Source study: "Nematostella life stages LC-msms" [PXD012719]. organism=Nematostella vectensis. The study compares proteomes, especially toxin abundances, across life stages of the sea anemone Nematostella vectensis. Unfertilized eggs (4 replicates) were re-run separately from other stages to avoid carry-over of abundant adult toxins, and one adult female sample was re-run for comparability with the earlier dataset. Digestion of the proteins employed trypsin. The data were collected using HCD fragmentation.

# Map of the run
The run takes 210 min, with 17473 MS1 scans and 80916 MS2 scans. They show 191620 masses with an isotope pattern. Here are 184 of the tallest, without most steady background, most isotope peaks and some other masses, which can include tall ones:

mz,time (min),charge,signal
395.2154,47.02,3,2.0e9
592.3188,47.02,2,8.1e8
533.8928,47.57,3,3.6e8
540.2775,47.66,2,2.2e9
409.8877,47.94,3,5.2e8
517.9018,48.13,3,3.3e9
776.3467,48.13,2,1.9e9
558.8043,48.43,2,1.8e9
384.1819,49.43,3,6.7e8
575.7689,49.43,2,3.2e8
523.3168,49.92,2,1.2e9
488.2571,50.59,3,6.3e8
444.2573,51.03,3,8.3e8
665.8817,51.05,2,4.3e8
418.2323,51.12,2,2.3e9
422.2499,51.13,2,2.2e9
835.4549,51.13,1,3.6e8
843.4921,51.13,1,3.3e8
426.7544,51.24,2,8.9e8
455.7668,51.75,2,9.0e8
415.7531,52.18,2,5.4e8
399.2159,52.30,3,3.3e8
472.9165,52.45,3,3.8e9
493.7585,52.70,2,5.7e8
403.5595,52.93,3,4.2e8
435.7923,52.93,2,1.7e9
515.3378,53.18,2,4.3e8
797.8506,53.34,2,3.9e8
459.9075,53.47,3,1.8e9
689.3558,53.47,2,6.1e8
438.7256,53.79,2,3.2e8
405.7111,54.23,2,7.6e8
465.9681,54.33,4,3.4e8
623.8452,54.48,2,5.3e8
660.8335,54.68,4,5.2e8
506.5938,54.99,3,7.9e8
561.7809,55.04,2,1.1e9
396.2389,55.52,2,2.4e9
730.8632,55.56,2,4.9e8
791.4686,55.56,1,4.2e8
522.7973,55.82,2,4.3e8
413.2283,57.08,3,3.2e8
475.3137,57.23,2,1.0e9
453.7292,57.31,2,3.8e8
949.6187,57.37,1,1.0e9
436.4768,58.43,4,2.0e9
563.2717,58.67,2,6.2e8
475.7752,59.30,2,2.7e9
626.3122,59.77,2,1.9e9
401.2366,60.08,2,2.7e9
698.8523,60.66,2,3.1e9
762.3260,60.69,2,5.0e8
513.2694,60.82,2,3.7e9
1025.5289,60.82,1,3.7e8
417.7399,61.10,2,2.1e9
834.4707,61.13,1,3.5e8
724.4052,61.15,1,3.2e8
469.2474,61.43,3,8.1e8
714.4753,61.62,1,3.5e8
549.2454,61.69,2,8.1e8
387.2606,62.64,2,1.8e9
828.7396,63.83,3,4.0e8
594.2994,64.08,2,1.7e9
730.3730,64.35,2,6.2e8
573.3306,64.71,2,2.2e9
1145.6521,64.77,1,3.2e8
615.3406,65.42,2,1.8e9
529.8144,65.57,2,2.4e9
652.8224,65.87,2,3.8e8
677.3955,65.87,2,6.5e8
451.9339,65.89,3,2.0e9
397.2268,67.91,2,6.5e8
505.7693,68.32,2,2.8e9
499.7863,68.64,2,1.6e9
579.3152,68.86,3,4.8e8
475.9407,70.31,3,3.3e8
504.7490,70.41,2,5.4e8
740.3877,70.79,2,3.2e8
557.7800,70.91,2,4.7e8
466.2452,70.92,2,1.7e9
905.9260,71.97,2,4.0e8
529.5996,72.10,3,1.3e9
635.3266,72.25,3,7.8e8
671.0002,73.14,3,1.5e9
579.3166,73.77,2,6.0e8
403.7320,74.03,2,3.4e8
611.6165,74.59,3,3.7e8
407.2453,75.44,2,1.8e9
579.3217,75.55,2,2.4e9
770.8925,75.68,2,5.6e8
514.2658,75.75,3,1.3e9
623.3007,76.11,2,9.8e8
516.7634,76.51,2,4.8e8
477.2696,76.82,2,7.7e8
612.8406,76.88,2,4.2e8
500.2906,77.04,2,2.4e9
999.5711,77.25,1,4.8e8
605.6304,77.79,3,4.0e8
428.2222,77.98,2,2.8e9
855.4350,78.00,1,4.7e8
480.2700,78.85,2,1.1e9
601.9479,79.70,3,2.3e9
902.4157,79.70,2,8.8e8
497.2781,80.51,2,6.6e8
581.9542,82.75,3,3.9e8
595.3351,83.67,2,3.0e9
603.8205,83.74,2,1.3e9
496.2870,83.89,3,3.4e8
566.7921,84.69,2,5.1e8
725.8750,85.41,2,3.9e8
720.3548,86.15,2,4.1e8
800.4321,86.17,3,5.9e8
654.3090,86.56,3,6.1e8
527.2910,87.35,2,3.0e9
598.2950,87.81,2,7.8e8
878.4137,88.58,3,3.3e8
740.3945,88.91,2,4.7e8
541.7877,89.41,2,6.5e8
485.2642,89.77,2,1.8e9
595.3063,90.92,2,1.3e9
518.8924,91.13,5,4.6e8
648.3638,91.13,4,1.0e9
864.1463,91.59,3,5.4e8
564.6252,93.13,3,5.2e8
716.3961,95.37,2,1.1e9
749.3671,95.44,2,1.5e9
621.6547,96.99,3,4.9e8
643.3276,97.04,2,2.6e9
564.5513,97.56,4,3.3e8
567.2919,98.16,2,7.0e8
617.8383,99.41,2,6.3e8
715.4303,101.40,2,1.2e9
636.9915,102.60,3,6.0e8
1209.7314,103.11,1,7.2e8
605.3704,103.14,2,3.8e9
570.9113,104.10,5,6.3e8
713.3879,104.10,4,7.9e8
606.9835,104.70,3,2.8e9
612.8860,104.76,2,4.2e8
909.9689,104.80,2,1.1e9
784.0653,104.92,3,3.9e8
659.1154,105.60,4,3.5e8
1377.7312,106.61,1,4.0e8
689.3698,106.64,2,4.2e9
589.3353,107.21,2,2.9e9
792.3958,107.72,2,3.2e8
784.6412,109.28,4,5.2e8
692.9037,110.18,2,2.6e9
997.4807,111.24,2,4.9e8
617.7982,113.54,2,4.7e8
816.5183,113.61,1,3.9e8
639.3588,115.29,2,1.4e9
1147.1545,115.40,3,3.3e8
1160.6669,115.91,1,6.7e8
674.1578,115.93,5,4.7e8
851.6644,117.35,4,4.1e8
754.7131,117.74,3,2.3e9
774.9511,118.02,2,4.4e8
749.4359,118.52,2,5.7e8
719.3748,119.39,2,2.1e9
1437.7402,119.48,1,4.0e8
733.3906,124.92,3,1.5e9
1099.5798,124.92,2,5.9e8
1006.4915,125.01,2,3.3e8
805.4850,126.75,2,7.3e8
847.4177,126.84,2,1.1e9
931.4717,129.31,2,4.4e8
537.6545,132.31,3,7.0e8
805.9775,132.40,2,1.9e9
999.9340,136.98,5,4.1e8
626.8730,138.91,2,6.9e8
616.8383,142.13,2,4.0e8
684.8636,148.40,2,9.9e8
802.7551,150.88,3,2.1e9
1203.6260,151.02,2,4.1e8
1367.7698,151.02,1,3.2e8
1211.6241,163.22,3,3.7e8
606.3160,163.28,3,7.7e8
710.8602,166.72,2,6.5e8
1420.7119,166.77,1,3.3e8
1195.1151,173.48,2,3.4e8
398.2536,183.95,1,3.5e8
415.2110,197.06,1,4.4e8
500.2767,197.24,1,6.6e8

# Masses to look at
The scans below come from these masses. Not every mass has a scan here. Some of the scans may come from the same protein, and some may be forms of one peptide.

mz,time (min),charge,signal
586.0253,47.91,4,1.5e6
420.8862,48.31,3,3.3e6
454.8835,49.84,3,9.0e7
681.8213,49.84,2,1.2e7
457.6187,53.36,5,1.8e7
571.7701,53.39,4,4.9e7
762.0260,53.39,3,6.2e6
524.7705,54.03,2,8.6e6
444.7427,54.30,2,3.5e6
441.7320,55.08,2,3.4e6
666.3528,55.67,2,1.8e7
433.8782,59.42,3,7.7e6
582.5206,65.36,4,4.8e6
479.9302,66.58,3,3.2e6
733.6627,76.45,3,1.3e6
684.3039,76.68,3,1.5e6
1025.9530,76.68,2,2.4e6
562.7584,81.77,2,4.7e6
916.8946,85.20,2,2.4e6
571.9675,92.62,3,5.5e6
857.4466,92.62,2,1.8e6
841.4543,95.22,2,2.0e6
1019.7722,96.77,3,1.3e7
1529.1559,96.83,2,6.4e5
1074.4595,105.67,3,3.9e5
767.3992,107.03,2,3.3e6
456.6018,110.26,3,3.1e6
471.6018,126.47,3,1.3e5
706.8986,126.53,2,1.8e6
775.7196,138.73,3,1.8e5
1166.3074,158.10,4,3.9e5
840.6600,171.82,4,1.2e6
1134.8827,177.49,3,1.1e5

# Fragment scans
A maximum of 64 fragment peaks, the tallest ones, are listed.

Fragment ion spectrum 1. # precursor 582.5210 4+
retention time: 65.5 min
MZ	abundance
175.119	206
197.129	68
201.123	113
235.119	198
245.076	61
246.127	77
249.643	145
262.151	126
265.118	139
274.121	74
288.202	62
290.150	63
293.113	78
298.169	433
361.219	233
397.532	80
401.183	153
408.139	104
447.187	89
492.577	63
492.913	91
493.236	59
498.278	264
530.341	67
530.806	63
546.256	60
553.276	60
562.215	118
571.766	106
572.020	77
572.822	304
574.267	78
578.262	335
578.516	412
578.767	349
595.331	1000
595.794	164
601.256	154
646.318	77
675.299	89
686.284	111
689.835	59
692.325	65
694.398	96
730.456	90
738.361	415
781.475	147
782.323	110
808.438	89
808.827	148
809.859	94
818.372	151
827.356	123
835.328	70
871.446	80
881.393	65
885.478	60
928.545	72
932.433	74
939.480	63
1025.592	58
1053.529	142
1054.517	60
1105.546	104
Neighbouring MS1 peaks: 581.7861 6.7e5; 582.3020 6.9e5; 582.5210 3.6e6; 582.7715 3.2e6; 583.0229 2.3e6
Best hit: [+43.0058]-KYEDIC[+57.0215]PSTHNMNVPHVSR (0.85)
Fragment ions: 175.119 y1, 197.129 int. VP, 235.119 int. PH, 245.076 int. ED, 246.127 int. IC[+57.0215]-CO, 249.643 y4++, 262.151 y2, 265.118 int. YE-CO, 274.121 int. IC[+57.0215], 293.113 int. YE, 298.169 y5++, 361.219 y3, 397.532 y10+++, 408.139 int. YED, 447.187 b3-NH3, 492.577 y13+++, 492.913 y13+++ M+1, 498.278 y4, 562.215 b4-NH3, 595.331 y5, 595.794 y10++, 646.318 y11++, 675.299 b5-NH3, 686.284 b11-NH3++, 689.835 y12++, 692.325 b5, 694.398 y6, 738.361 y13++, 808.438 y7, 808.827 b13-NH3++, 809.859 y14-NH3++, 818.372 y14++, 835.328 b6-NH3, 932.433 y16++, 939.480 y8, 1053.529 y9

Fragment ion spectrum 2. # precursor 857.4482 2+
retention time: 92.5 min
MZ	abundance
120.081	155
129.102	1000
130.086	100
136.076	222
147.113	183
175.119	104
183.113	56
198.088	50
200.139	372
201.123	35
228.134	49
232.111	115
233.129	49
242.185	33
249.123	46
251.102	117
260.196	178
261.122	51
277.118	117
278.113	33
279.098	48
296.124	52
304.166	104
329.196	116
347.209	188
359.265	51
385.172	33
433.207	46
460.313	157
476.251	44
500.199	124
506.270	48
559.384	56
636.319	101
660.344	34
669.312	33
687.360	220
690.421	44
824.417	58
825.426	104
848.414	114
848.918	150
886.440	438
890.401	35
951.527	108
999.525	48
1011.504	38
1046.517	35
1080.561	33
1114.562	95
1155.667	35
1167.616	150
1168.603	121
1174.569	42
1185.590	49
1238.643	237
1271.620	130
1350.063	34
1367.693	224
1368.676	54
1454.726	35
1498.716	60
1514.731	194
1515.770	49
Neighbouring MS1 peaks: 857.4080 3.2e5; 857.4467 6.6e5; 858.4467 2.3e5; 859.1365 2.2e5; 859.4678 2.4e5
Best hit: AKFEASENFMVTVLK (0.99)
Fragment ions: 120.081 imm. F, 129.102 y1-H2O, 130.086 y1-NH3, 147.113 y1, 183.113 b2-NH3, 200.139 b2, 242.185 y2-H2O, 260.196 y2, 329.196 b3-H2O, 347.209 b3, 359.265 y3, 460.313 y4, 476.251 b4, 559.384 y5, 669.312 b12-H2O++, 690.421 y6, 951.527 y8, 1080.561 y9, 1167.616 y10, 1238.643 y11, 1367.693 y12
Likely also present: QSPSEADIPEEGWLR, 2+, precursor 857.41. Ions: 175.119 y1, 660.344 y5, 886.440 y7, 999.525 y8, 1185.590 y10, 1498.716 y13

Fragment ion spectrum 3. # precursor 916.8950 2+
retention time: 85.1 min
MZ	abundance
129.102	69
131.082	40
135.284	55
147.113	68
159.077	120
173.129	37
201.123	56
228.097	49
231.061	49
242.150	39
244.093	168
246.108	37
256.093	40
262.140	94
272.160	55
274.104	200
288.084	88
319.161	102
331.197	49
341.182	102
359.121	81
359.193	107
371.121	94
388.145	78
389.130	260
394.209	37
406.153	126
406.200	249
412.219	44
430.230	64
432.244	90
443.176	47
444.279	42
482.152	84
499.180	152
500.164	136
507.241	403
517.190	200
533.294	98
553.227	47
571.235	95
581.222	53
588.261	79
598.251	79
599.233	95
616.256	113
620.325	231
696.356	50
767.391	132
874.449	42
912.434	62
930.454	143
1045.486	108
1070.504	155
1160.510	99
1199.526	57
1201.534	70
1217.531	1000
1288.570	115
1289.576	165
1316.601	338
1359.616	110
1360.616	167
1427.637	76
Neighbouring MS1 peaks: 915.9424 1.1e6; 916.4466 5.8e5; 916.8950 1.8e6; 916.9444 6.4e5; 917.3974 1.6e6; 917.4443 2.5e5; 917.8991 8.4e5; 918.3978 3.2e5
Best hit: TGDDQVGDDYFLTSGDK (0.99)
Fragment ions: 129.102 y1-H2O, 131.082 a2, 147.113 y1, 159.077 b2, 231.061 int. DD, 244.093 int. DQ, 246.108 a3, 256.093 b3-H2O, 262.140 y2, 274.104 b3, 288.084 int. GDD, 319.161 y3, 359.121 int. DDQ, 371.121 b4-H2O, 389.130 b4, 499.180 b5-H2O, 500.164 b5-NH3, 507.241 y5, 517.190 b5, 588.261 a6, 598.251 b6-H2O, 599.233 b6-NH3, 616.256 b6, 620.325 y6, 767.391 y7, 930.454 y8, 1045.486 y9, 1160.510 y10, 1199.526 y11-H2O, 1217.531 y11, 1316.601 y12, 1427.637 y13-NH3
Likely also present: ISTGIASMGTSEYTGLDK, 2+, precursor 915.94. Ions: 201.123 b2, 359.193 b4, 432.244 y4, 533.294 y5, 696.356 y6, 912.434 y8, 1070.504 y10, 1201.534 y11, 1288.570 y12, 1359.616 y13

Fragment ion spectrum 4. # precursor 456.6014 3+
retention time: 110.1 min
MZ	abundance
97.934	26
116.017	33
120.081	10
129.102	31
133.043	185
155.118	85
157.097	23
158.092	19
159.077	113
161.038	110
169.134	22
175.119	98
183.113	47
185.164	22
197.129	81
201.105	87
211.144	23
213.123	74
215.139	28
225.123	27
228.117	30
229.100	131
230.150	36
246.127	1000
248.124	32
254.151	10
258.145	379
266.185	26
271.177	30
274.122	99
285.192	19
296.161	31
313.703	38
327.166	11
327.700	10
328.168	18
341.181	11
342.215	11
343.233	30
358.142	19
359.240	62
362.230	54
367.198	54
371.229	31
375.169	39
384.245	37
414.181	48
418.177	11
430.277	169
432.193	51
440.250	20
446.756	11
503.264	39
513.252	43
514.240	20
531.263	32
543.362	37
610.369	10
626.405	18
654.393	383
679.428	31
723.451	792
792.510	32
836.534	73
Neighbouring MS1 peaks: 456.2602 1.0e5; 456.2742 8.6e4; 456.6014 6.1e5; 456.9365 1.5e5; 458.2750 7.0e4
Best hit: unknown

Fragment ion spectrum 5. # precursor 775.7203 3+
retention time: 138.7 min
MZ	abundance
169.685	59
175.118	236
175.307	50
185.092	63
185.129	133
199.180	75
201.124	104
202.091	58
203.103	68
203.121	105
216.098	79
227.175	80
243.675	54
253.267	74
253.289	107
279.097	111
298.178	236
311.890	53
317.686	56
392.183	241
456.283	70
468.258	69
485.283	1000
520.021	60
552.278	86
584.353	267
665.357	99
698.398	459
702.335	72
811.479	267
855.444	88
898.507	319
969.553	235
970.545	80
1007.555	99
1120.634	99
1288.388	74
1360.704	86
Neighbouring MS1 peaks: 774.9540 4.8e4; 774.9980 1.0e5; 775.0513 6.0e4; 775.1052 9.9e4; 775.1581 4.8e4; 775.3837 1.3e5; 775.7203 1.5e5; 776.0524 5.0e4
Best hit: YDILTDTWSQMASLNVPAAAR at M+2 (0.90)
Fragment ions: 175.118 y1, 199.180 int. IL-CO, 201.124 int. SL, 216.098 int. SQ, 227.175 int. IL, 279.097 b2, 392.183 b3, 468.258 y5-NH3, 485.283 y5, 584.353 y6, 698.398 y7, 811.479 y8, 898.507 y9, 969.553 y10

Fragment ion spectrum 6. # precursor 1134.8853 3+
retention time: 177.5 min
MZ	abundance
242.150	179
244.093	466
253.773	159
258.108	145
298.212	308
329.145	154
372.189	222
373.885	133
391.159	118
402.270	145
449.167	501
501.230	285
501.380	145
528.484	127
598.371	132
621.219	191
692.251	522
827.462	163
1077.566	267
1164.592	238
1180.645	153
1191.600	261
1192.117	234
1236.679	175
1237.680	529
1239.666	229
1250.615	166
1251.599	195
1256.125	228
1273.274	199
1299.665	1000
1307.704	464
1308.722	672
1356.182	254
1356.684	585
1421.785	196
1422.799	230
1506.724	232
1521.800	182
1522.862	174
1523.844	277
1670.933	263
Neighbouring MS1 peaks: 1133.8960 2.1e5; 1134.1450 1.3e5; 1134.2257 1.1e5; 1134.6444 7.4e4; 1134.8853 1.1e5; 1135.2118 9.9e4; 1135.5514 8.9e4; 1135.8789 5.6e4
Best hit: [+43.0058]-EAFDDAISELDSLQEESYKDSTLIMQLLR (0.40)
Fragment ions: 244.093 b2, 391.159 b3, 449.167 int. AFDD, 621.219 b5, 692.251 b6, 1077.566 y18++, 1191.600 y20++, 1256.125 y21++, 1299.665 y22++, 1356.182 y23++, 1356.684 y23++ M+1, 1506.724 y26++

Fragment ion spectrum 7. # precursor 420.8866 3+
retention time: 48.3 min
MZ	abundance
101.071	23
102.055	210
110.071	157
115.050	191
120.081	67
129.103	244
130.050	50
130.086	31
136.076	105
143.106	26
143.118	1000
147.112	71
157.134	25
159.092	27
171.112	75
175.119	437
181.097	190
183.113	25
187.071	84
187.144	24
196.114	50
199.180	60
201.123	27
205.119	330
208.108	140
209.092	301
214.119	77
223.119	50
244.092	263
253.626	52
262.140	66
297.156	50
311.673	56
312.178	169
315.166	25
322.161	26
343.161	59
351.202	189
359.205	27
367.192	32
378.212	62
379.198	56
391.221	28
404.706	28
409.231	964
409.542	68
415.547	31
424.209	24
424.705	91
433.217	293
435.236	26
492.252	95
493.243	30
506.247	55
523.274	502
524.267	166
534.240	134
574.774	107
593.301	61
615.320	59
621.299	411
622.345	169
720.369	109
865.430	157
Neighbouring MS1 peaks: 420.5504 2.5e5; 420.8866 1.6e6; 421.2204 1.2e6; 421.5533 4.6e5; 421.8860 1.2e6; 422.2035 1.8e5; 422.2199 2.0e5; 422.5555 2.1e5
Best hit: QPGIGGEVNPHR (0.99)
Fragment ions: 101.071 a1, 102.055 imm. E, 110.071 imm. H, 115.050 int. GG, 143.118 int. GI-CO, 171.112 int. GI, 175.119 y1, 187.071 int. GE, 205.119 y3++, 208.108 b2-H2O, 209.092 b2-NH3, 214.119 int. VN, 244.092 int. GGE, 253.626 y4-NH3++, 262.140 y4++, 311.673 y5++, 312.178 y2, 343.161 int. EVN, 367.192 y6-H2O++, 378.212 b4-H2O, 379.198 b4-NH3, 391.221 y3-H2O, 404.706 y7++, 409.231 y3, 424.209 y8-H2O++, 424.705 y8-NH3++, 433.217 y8++, 435.236 b5-H2O, 492.252 b6-H2O, 493.243 b6-NH3, 506.247 y4-NH3, 523.274 y4, 621.299 b7-H2O, 622.345 y5, 720.369 b8-H2O, 865.430 y8

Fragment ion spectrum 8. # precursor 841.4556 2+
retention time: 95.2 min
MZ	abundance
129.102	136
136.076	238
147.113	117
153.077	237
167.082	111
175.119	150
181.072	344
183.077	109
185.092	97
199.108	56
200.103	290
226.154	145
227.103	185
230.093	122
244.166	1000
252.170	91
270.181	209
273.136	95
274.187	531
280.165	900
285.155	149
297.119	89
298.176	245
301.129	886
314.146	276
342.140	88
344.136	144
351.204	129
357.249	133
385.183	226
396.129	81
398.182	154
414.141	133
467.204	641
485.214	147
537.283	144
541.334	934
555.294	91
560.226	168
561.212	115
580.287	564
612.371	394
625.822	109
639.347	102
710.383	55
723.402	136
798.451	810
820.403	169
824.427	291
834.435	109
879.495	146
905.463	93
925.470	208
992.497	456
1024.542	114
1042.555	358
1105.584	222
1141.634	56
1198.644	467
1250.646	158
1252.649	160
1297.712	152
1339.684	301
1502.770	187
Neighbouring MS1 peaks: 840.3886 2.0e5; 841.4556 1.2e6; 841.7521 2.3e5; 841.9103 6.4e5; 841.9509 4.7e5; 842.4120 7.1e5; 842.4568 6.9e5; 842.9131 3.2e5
Best hit: AQNAVGVYGVTSQFIK (0.90)
Fragment ions: 129.102 y1-H2O, 136.076 imm. Y, 147.113 y1, 183.077 b2-NH3, 200.103 b2, 297.119 b3-NH3, 314.146 b3, 385.183 b4, 723.402 y6, 879.495 y8, 1024.542 y9-H2O, 1042.555 y9, 1141.634 y10, 1198.644 y11, 1297.712 y12

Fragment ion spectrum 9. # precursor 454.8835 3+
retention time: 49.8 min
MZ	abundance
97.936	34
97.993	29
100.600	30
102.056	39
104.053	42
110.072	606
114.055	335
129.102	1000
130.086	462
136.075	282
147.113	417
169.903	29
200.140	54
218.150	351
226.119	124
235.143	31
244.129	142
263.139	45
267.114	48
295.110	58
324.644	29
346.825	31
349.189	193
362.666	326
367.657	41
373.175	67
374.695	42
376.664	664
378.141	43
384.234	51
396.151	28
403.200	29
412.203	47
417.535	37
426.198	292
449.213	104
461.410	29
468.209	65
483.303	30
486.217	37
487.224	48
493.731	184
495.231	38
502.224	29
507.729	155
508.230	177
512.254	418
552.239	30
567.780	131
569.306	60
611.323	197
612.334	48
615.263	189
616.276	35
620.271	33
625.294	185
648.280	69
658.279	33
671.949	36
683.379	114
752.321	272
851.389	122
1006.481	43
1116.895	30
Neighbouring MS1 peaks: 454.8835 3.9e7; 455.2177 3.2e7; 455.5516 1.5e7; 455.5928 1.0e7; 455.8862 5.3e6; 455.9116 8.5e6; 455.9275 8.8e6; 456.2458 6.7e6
Best hit: [+42.0106]-ADKEEHVYMAK (0.99)
Fragment ions: 102.056 imm. E, 104.053 imm. M, 110.072 imm. H, 114.055 b1, 129.102 y1-H2O, 130.086 y1-NH3, 136.075 imm. Y, 147.113 y1, 200.140 y2-H2O, 218.150 y2, 235.143 int. VY-CO, 244.129 int. DK, 263.139 int. VY, 267.114 int. YM-CO, 295.110 int. YM, 349.189 y3, 367.657 b6-H2O++, 373.175 int. DKE, 374.695 y6++, 376.664 b6++, 378.141 int. EEH-H2O, 396.151 int. EEH, 426.198 b7++, 449.213 precursor-NH3+++, 468.209 b4-H2O, 486.217 b4, 495.231 y4-NH3, 507.729 b8++, 508.230 b8++ M+1, 512.254 y4, 567.780 y9++, 611.323 y5, 615.263 b5, 625.294 y10++, 752.321 b6, 851.389 b7

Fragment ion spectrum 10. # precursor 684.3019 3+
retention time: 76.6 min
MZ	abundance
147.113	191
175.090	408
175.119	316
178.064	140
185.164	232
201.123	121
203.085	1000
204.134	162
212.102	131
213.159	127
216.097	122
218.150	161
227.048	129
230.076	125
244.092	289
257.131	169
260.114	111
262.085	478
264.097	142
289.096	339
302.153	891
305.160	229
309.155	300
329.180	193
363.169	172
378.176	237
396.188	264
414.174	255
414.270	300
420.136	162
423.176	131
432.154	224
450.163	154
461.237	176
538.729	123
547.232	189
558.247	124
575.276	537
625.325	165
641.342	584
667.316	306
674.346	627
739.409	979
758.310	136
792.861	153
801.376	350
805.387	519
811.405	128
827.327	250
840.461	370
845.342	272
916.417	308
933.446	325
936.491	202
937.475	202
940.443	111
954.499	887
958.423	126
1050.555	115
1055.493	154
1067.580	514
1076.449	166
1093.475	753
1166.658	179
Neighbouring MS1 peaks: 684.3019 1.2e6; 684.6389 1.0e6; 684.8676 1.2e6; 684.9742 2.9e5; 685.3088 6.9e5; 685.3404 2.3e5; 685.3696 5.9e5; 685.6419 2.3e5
Best hit: TC[+57.0215]TSPPNSIC[+57.0215]QMVNNEAK (0.99)
Fragment ions: 147.113 y1, 201.123 y2-NH3, 218.150 y2, 262.085 b2, 309.155 int. PPN, 329.180 y3-H2O, 396.188 int. SPPN, 420.136 int. C[+57.0215]QM, 432.154 b4-H2O, 450.163 b4, 461.237 y4, 538.729 y9-NH3++, 558.247 y5-NH3, 575.276 y5, 674.346 y6, 758.310 b7, 792.861 y14-NH3++, 801.376 y14++, 805.387 y7, 827.327 b8-H2O, 845.342 b8, 916.417 y8-NH3, 933.446 y8, 958.423 b9, 1076.449 y9-NH3, 1093.475 y9

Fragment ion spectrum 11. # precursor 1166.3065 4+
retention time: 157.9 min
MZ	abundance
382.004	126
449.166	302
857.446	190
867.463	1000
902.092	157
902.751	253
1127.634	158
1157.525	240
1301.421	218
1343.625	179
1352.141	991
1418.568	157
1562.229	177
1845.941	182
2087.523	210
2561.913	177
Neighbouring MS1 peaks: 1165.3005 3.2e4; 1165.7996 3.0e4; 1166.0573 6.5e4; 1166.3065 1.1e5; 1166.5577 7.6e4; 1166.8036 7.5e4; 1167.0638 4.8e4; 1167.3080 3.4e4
Best hit: DSTYLYTEPISAIGFWIPLEDC[+57.0215]TTENGC[+57.0215]LWFIPGSHKVDK at M+2 (0.60)
Fragment ions: 449.166 b4-H2O, 867.463 y8, 1127.634 y10, 1343.625 y23-NH3++, 1352.141 y23++

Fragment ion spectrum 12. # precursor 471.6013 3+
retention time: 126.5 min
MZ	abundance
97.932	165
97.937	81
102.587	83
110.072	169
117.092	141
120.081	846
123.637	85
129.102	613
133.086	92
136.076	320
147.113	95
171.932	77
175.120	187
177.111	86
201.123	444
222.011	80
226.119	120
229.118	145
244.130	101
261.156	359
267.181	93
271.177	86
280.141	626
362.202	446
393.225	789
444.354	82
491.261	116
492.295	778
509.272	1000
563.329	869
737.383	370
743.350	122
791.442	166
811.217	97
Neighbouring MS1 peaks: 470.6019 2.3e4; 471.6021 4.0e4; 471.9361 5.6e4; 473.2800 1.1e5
Best hit: [+43.0058]-VHLVALDIFTNK (0.85)
Fragment ions: 110.072 imm. H, 120.081 imm. F, 129.102 y1-H2O, 147.113 y1, 201.123 int. LD-CO, 229.118 int. LD, 244.130 y2-NH3, 261.156 y2, 280.141 b2, 362.202 y3, 393.225 b3, 491.261 y4-H2O, 492.295 b4, 509.272 y4, 563.329 b5, 737.383 y6, 791.442 b7

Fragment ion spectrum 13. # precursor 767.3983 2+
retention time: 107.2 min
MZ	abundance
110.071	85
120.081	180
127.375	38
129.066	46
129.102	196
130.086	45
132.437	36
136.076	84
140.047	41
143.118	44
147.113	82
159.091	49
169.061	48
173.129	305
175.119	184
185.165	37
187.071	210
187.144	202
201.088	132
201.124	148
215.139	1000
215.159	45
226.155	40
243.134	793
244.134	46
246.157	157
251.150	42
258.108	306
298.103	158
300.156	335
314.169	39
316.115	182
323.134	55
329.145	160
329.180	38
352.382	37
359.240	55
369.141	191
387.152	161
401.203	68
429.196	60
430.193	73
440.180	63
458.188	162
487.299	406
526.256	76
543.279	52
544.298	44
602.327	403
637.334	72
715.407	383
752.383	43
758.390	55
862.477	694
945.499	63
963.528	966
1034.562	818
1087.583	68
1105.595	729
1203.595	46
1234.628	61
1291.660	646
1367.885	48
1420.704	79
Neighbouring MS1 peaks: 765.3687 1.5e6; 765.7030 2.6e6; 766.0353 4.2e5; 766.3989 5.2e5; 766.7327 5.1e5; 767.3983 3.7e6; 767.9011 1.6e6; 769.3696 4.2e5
Best hit: IEGEAATFLDQIAR (0.99)
Fragment ions: 120.081 imm. F, 169.061 int. EG-H2O, 175.119 y1, 187.071 int. EG, 201.088 int. EA, 215.139 a2, 243.134 b2, 246.157 y2, 258.108 int. GEA, 298.103 int. EGE-H2O, 300.156 b3, 316.115 int. EGE, 329.145 int. GEAA, 359.240 y3, 387.152 int. EGEA, 401.203 a4, 429.196 b4, 487.299 y4, 544.298 y10-H2O++, 602.327 y5, 637.334 y12-H2O++, 715.407 y6, 758.390 precursor-H2O++, 862.477 y7, 963.528 y8, 1034.562 y9, 1087.583 y10-H2O, 1105.595 y10, 1234.628 y11, 1291.660 y12, 1420.704 y13

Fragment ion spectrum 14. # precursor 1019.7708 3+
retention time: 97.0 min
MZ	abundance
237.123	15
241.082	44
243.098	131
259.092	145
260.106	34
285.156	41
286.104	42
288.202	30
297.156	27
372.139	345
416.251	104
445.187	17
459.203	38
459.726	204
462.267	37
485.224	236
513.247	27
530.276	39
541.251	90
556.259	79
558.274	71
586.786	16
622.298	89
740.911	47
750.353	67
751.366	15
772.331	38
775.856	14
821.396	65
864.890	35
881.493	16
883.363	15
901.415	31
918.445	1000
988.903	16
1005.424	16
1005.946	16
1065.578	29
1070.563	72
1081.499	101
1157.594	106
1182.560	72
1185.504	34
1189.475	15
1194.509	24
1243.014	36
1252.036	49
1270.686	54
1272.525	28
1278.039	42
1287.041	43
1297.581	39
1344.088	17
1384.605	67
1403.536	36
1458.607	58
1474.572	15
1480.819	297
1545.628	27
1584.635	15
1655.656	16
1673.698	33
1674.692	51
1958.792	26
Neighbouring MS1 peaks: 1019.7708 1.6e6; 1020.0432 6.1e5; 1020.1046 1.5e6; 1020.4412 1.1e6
Best hit: [+42.0106]-AEELADTEFHSGESGASDTYPAQC[+57.0215]SSLR (0.99)
Fragment ions: 241.082 int. EE-H2O, 243.098 b2, 259.092 int. EE, 288.202 y2, 297.156 int. PAQ, 372.139 b3, 459.726 y8++, 462.267 y4, 485.224 b4, 541.251 y9++, 556.259 b5, 622.298 y5, 750.353 y6, 772.331 b7, 821.396 y7, 883.363 b8-H2O, 901.415 y8-NH3, 918.445 y8, 988.903 b19++, 1005.424 y19++, 1081.499 y9, 1182.560 y10, 1185.504 b10, 1243.014 y23-NH3++, 1272.525 b11, 1278.039 y24-H2O++, 1287.041 y24++, 1297.581 y11, 1384.605 y12, 1458.607 b13, 1545.628 b14, 1584.635 b15-H2O, 1655.656 b16-H2O, 1673.698 b16, 1674.692 b16 M+1, 1958.792 b19-H2O
Likely also present: GQVC[+57.0215]LPIISPENWKPATK, 2+, precursor 1019.54. Ions: 285.156 b3, 416.251 y4, 445.187 b4, 881.493 b8, 1065.578 b10, 1070.563 y9, 1157.594 y10, 1480.819 y13

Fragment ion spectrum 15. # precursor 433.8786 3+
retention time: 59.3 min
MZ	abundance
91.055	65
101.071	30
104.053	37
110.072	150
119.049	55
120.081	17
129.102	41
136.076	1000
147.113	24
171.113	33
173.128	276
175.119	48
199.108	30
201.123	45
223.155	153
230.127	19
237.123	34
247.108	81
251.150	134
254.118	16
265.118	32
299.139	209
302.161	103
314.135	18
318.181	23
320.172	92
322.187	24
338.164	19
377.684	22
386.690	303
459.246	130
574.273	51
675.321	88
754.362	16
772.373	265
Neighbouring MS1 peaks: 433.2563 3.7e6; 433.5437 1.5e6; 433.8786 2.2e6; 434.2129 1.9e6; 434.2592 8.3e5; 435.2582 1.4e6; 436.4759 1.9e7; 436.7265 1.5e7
Best hit: YYTVPTDHFR at M+1 (0.90)
Fragment ions: 110.072 imm. H, 120.081 imm. F, 136.076 imm. Y, 171.113 int. PT-CO, 173.128 int. TV-CO, 175.119 y1, 199.108 int. PT, 201.123 int. TV, 230.127 y3++, 237.123 int. YT-CO, 247.108 int. YT-H2O, 265.118 int. YT, 299.139 a2, 314.135 int. PTD, 322.187 y2, 338.164 y5++, 377.684 y6-H2O++, 386.690 y6++, 459.246 y3, 574.273 y4, 675.321 y5, 754.362 y6-H2O, 772.373 y6

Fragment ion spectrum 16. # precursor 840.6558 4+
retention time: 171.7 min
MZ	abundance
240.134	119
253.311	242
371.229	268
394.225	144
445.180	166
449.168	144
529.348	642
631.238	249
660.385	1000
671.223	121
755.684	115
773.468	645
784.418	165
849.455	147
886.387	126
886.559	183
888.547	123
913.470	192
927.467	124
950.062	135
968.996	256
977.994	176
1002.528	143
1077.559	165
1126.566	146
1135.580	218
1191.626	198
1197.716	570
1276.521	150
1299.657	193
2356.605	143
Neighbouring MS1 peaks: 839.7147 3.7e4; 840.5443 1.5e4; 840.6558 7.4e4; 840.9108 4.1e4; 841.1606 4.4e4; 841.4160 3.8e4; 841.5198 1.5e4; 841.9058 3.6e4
Best hit: EAFDDAISELDSLQEESYKDSTLIMQLLR (0.90)
Fragment ions: 445.180 b4-H2O, 449.168 int. AFDD, 529.348 y4, 631.238 b6-H2O, 660.385 y5, 773.468 y6, 784.418 y13++, 886.559 y7, 913.470 y15++, 968.996 y16-NH3++, 1077.559 y18++, 1126.566 y19-NH3++, 1191.626 y20++, 1299.657 y22++

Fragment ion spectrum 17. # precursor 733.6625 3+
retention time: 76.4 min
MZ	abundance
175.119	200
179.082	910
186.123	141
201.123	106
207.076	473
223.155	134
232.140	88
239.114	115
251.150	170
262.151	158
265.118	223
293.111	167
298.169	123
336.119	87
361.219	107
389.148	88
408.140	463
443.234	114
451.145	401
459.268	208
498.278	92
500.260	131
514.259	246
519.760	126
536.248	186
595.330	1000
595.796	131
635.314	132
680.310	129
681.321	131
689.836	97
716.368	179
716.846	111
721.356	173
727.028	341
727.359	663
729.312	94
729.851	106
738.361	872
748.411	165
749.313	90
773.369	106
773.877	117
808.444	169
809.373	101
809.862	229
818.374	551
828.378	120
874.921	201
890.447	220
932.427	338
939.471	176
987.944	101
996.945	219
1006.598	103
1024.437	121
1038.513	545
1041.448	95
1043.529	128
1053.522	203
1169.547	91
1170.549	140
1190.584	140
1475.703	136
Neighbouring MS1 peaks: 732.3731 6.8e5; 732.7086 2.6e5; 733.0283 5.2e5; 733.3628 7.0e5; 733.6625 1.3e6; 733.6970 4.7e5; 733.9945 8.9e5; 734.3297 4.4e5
Against scan 1, the neutral mass is about 128.09 Da lighter. Recurring here: scan 1's y5++, y7, y9, y10++, y12++, y13++, y14++ and y16++.
Best hit: [+43.0058]-YEDIC[+57.0215]PSTHNMNVPHVSR (0.90)
Fragment ions: 175.119 y1, 179.082 a1, 207.076 b1, 239.114 int. TH, 262.151 y2, 298.169 y5++, 336.119 b2, 361.219 y3, 389.148 int. DIC[+57.0215], 451.145 b3, 498.278 y4, 595.330 y5, 595.796 y10++, 681.321 y12-NH3++, 689.836 y12++, 729.851 y13-NH3++, 738.361 y13++, 808.444 y7, 809.373 y14-H2O++, 809.862 y14-NH3++, 818.374 y14++, 874.921 y15++, 932.427 y16++, 987.944 y17-H2O++, 996.945 y17++, 1053.522 y9, 1190.584 y10

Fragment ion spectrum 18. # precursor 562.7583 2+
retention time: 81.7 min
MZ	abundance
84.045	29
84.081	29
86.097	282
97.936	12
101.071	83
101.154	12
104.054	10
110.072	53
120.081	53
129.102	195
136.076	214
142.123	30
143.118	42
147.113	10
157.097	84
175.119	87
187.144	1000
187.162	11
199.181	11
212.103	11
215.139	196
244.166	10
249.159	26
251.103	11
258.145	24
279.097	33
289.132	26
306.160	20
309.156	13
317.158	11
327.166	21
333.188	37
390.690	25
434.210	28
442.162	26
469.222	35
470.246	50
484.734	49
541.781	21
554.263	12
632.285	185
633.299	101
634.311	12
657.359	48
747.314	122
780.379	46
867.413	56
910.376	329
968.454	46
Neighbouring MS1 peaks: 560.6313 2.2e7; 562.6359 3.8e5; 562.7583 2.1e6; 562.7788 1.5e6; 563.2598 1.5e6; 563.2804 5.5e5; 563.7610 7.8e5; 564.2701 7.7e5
Best hit: unassigned

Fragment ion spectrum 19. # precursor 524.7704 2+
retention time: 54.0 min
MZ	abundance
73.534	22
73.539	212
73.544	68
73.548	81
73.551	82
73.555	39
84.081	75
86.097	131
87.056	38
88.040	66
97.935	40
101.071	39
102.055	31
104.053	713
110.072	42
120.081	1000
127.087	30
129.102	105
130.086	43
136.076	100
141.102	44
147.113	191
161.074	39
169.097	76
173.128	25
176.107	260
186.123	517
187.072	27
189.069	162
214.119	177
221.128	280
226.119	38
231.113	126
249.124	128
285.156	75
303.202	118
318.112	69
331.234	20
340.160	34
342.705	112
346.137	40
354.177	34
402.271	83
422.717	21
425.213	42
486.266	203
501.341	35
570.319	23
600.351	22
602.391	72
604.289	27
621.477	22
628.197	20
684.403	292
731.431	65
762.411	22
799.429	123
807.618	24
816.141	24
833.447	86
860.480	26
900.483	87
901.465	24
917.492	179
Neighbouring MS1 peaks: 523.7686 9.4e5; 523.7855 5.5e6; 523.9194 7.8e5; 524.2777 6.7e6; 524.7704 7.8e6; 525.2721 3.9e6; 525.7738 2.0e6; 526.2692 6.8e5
Best hit: MGEETVVGVK (0.99)
Fragment ions: 84.081 imm. K-NH3, 102.055 imm. E, 104.053 imm. M, 129.102 y1-H2O, 130.086 y1-NH3, 147.113 y1, 161.074 a2, 189.069 b2, 303.202 y3, 318.112 b3, 402.271 y4, 501.341 y5, 602.391 y6, 731.431 y7, 860.480 y8, 917.492 y9

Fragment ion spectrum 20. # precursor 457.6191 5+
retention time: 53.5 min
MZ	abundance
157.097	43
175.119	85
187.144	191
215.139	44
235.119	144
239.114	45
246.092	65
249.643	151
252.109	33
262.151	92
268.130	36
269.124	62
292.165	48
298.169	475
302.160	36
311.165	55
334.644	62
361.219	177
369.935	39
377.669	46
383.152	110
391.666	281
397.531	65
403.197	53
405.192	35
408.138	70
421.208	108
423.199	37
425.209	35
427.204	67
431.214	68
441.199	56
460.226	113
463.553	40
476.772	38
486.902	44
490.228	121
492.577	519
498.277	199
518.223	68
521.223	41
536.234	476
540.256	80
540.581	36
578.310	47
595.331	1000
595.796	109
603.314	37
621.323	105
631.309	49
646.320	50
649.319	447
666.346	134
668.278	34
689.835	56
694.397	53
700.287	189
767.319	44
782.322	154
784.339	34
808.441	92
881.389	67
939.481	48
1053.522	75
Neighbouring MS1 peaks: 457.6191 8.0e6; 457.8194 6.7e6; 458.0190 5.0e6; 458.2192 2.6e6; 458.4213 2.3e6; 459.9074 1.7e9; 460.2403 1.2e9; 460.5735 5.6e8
Against scan 1, the neutral mass is about 43.00 Da lighter. The peaks in common include that scan's y7, y8, y9, y10++, y10+++, y11++, y12++ and y13+++. Moved by the same mass: that scan's b5 to 649.319.
Best hit: KYEDIC[+57.0215]PSTHNMNVPHVSR (0.99)
Fragment ions: 175.119 y1, 235.119 int. PH, 239.114 int. TH, 246.092 int. NM, 249.643 y4++, 252.109 int. HN, 262.151 y2, 292.165 b2, 298.169 y5++, 361.219 y3, 383.152 int. HNM, 397.531 y10+++, 403.197 b3-H2O, 408.138 int. YED, 421.208 b3, 423.199 int. PSTH, 431.214 y11+++, 460.226 y12+++, 492.577 y13+++, 498.277 y4, 518.223 b4-H2O, 521.223 int. YEDI, 536.234 b4, 578.310 y5-NH3, 595.331 y5, 595.796 y10++, 621.323 a5, 631.309 b5-H2O, 646.320 y11++, 649.319 b5, 668.278 int. PSTHNM, 689.835 y12++, 694.397 y6, 808.441 y7, 939.481 y8, 1053.522 y9

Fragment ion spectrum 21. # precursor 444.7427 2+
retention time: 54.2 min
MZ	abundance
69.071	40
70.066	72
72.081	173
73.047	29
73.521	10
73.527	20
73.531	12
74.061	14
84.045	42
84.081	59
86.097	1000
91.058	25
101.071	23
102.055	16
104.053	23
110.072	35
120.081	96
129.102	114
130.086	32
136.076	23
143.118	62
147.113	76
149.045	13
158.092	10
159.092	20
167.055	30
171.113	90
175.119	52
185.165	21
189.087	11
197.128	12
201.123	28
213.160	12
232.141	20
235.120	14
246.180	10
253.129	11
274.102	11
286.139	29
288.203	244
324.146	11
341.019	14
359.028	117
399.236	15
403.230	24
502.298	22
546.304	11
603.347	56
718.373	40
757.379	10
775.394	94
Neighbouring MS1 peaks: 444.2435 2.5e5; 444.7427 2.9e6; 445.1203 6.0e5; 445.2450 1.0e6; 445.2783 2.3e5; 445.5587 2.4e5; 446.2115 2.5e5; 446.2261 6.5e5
Best hit: IGDTVDIR (0.99)
Fragment ions: 72.081 imm. V, 74.061 imm. T, 86.097 imm. L/I, 143.118 a2, 158.092 y1-NH3, 171.113 b2, 175.119 y1, 201.123 int. TV, 274.102 int. GDT, 286.139 b3, 288.203 y2, 403.230 y3, 502.298 y4, 603.347 y5, 718.373 y6, 757.379 y7-H2O, 775.394 y7

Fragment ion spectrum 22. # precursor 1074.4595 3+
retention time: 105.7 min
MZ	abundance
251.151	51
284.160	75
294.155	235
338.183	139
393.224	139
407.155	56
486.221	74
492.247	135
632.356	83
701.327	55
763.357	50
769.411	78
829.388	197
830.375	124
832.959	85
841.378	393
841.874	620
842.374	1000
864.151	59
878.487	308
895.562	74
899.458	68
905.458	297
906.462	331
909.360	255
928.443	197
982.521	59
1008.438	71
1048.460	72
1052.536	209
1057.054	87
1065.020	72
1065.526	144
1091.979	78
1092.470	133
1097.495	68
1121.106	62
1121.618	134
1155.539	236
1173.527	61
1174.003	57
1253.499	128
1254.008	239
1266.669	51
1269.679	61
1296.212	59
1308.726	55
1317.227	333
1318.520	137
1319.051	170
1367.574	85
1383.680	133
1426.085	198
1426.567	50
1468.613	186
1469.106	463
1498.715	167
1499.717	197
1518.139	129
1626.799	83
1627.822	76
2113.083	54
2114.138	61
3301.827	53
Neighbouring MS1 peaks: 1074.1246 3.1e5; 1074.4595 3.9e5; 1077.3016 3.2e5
Best hit: SPVSDVEC[+57.0215]YSPERDEWQFVSQMNNC[+57.0215]R at M+2 (0.90)
Fragment ions: 284.160 b3, 486.221 b5, 909.360 y7, 1008.438 y8, 1048.460 y16++, 1091.979 y17++, 1173.527 y18++, 1253.499 y19++, 1254.008 y19++ M+1, 1367.574 y21++, 1468.613 y23++, 1469.106 y23++ M+1, 1518.139 y24++

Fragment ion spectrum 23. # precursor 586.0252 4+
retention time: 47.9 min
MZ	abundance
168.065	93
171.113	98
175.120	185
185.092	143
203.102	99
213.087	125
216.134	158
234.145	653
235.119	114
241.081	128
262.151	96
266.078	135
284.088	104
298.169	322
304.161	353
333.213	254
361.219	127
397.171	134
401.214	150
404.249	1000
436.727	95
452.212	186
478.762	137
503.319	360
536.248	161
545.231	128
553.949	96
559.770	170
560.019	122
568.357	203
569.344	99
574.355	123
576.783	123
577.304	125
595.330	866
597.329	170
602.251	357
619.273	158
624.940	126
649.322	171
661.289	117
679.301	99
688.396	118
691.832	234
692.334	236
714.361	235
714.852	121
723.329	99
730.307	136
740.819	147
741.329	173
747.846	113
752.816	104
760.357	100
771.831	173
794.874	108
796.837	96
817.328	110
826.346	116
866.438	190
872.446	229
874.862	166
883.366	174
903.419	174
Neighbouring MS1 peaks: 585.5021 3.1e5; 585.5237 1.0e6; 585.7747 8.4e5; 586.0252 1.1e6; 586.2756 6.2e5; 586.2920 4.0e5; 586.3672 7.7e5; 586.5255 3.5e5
Best hit: KYEDIC[+57.0215]PSTH[+57.0215]NMNVPHVSR (0.25); KYEDIC[+57.0215]PSTHNM[+57.0215]NVPHVSR (0.05)
Localization is not certain.
Fragment ions under the best match: 175.120 y1, 262.151 y2, 298.169 y5++, 361.219 y3, 595.330 y5, 649.322 b5

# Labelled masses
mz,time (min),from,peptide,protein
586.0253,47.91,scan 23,KYEDIC[+57.0215]PSTH[+57.0215]NMNVPHVSR (only a guess),"Eukaryotic translation initiation factor 5A (A7T0N1), if the peptide is right"
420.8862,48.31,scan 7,QPGIGGEVNPHR,Phytanoyl-CoA dioxygenase (A7S038)
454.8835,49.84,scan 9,[+42.0106]-ADKEEHVYMAK,14-3-3 domain-containing protein (A7S4S2)
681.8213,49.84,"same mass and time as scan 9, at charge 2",[+42.0106]-ADKEEHVYMAK,14-3-3 domain-containing protein (A7S4S2)
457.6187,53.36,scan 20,KYEDIC[+57.0215]PSTHNMNVPHVSR,Eukaryotic translation initiation factor 5A (A7T0N1)
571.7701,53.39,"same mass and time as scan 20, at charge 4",KYEDIC[+57.0215]PSTHNMNVPHVSR,Eukaryotic translation initiation factor 5A (A7T0N1)
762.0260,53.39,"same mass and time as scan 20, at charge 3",KYEDIC[+57.0215]PSTHNMNVPHVSR,Eukaryotic translation initiation factor 5A (A7T0N1)
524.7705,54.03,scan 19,MGEETVVGVK,Eukaryotic translation initiation factor 5A (A7T0N1)
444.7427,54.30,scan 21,IGDTVDIR,NADH-cytochrome b5 reductase (A7S8X8)
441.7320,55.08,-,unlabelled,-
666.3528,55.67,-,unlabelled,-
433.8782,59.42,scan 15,YYTVPTDHFR at M+1,phosphoenolpyruvate mutase (A7SG07)
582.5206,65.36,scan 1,[+43.0058]-KYEDIC[+57.0215]PSTHNMNVPHVSR,Eukaryotic translation initiation factor 5A (A7T0N1)
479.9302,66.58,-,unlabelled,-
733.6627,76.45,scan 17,[+43.0058]-YEDIC[+57.0215]PSTHNMNVPHVSR,Eukaryotic translation initiation factor 5A (A7T0N1)
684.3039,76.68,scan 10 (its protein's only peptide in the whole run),TC[+57.0215]TSPPNSIC[+57.0215]QMVNNEAK,Kazal-like domain-containing protein (A7S1Y9) (rests on one peptide)
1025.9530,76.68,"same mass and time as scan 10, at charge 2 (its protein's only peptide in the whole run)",TC[+57.0215]TSPPNSIC[+57.0215]QMVNNEAK,Kazal-like domain-containing protein (A7S1Y9) (rests on one peptide)
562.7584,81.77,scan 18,unlabelled,-
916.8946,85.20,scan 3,TGDDQVGDDYFLTSGDK,Phytanoyl-CoA dioxygenase (A7S038)
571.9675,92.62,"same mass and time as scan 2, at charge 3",AKFEASENFMVTVLK,Eukaryotic translation initiation factor 5A (A7T0N1)
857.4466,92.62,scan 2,AKFEASENFMVTVLK,Eukaryotic translation initiation factor 5A (A7T0N1)
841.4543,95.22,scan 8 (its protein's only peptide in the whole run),AQNAVGVYGVTSQFIK,v1g245604 (rests on one peptide)
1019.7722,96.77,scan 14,[+42.0106]-AEELADTEFHSGESGASDTYPAQC[+57.0215]SSLR,Eukaryotic translation initiation factor 5A (A7T0N1)
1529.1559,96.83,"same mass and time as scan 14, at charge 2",[+42.0106]-AEELADTEFHSGESGASDTYPAQC[+57.0215]SSLR,Eukaryotic translation initiation factor 5A (A7T0N1)
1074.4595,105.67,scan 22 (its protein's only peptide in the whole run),SPVSDVEC[+57.0215]YSPERDEWQFVSQMNNC[+57.0215]R at M+2,BTB domain-containing protein (A7RQ26) (rests on one peptide)
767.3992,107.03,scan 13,IEGEAATFLDQIAR,Proteasome activator complex subunit 3 (A7RQX5)
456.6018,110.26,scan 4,unlabelled,-
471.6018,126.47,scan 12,[+43.0058]-VHLVALDIFTNK,Eukaryotic translation initiation factor 5A (A7T0N1)
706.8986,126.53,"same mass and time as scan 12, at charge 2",[+43.0058]-VHLVALDIFTNK,Eukaryotic translation initiation factor 5A (A7T0N1)
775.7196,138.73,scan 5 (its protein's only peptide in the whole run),YDILTDTWSQMASLNVPAAAR at M+2,BTB domain-containing protein (A7RQ26) (rests on one peptide)
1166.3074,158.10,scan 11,DSTYLYTEPISAIGFWIPLEDC[+57.0215]TTENGC[+57.0215]LWFIPGSHKVDK at M+2 (uncertain),"Phytanoyl-CoA dioxygenase (A7S038), if the peptide is right"
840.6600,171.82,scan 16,EAFDDAISELDSLQEESYKDSTLIMQLLR,14-3-3 domain-containing protein (A7S4S2)
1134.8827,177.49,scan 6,[+43.0058]-EAFDDAISELDSLQEESYKDSTLIMQLLR (only a guess),"14-3-3 domain-containing protein (A7S4S2), if the peptide is right"

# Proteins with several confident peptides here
- Scans 1, 2, 12, 14, 17, 19 and 20: 6 peptides of Eukaryotic translation initiation factor 5A (NEMVEDRAFT_v1g176002, A7T0N1). These scans cover residues 2-29, 59-89, 129-143 and 145-154 of its 160 residues. Scan 23 may belong here too.
- Scans 3 and 7: 2 peptides of Phytanoyl-CoA dioxygenase (NEMVEDRAFT_v1g164778, A7S038). These scans cover residues 55-71 and 142-153 of its 275 residues. Scan 11 may belong here too.
- Scans 5 and 22: 2 peptides of BTB domain-containing protein (NEMVEDRAFT_v1g161461, A7RQ26). These scans cover residues 314-339 and 466-486 of its 520 residues.
- Scans 9 and 16: 2 peptides of 14-3-3 domain-containing protein (NEMVEDRAFT_v1g104509, A7S4S2). These scans cover residues 2-12 and 197-225 of its 242 residues. Scan 6 may belong here too.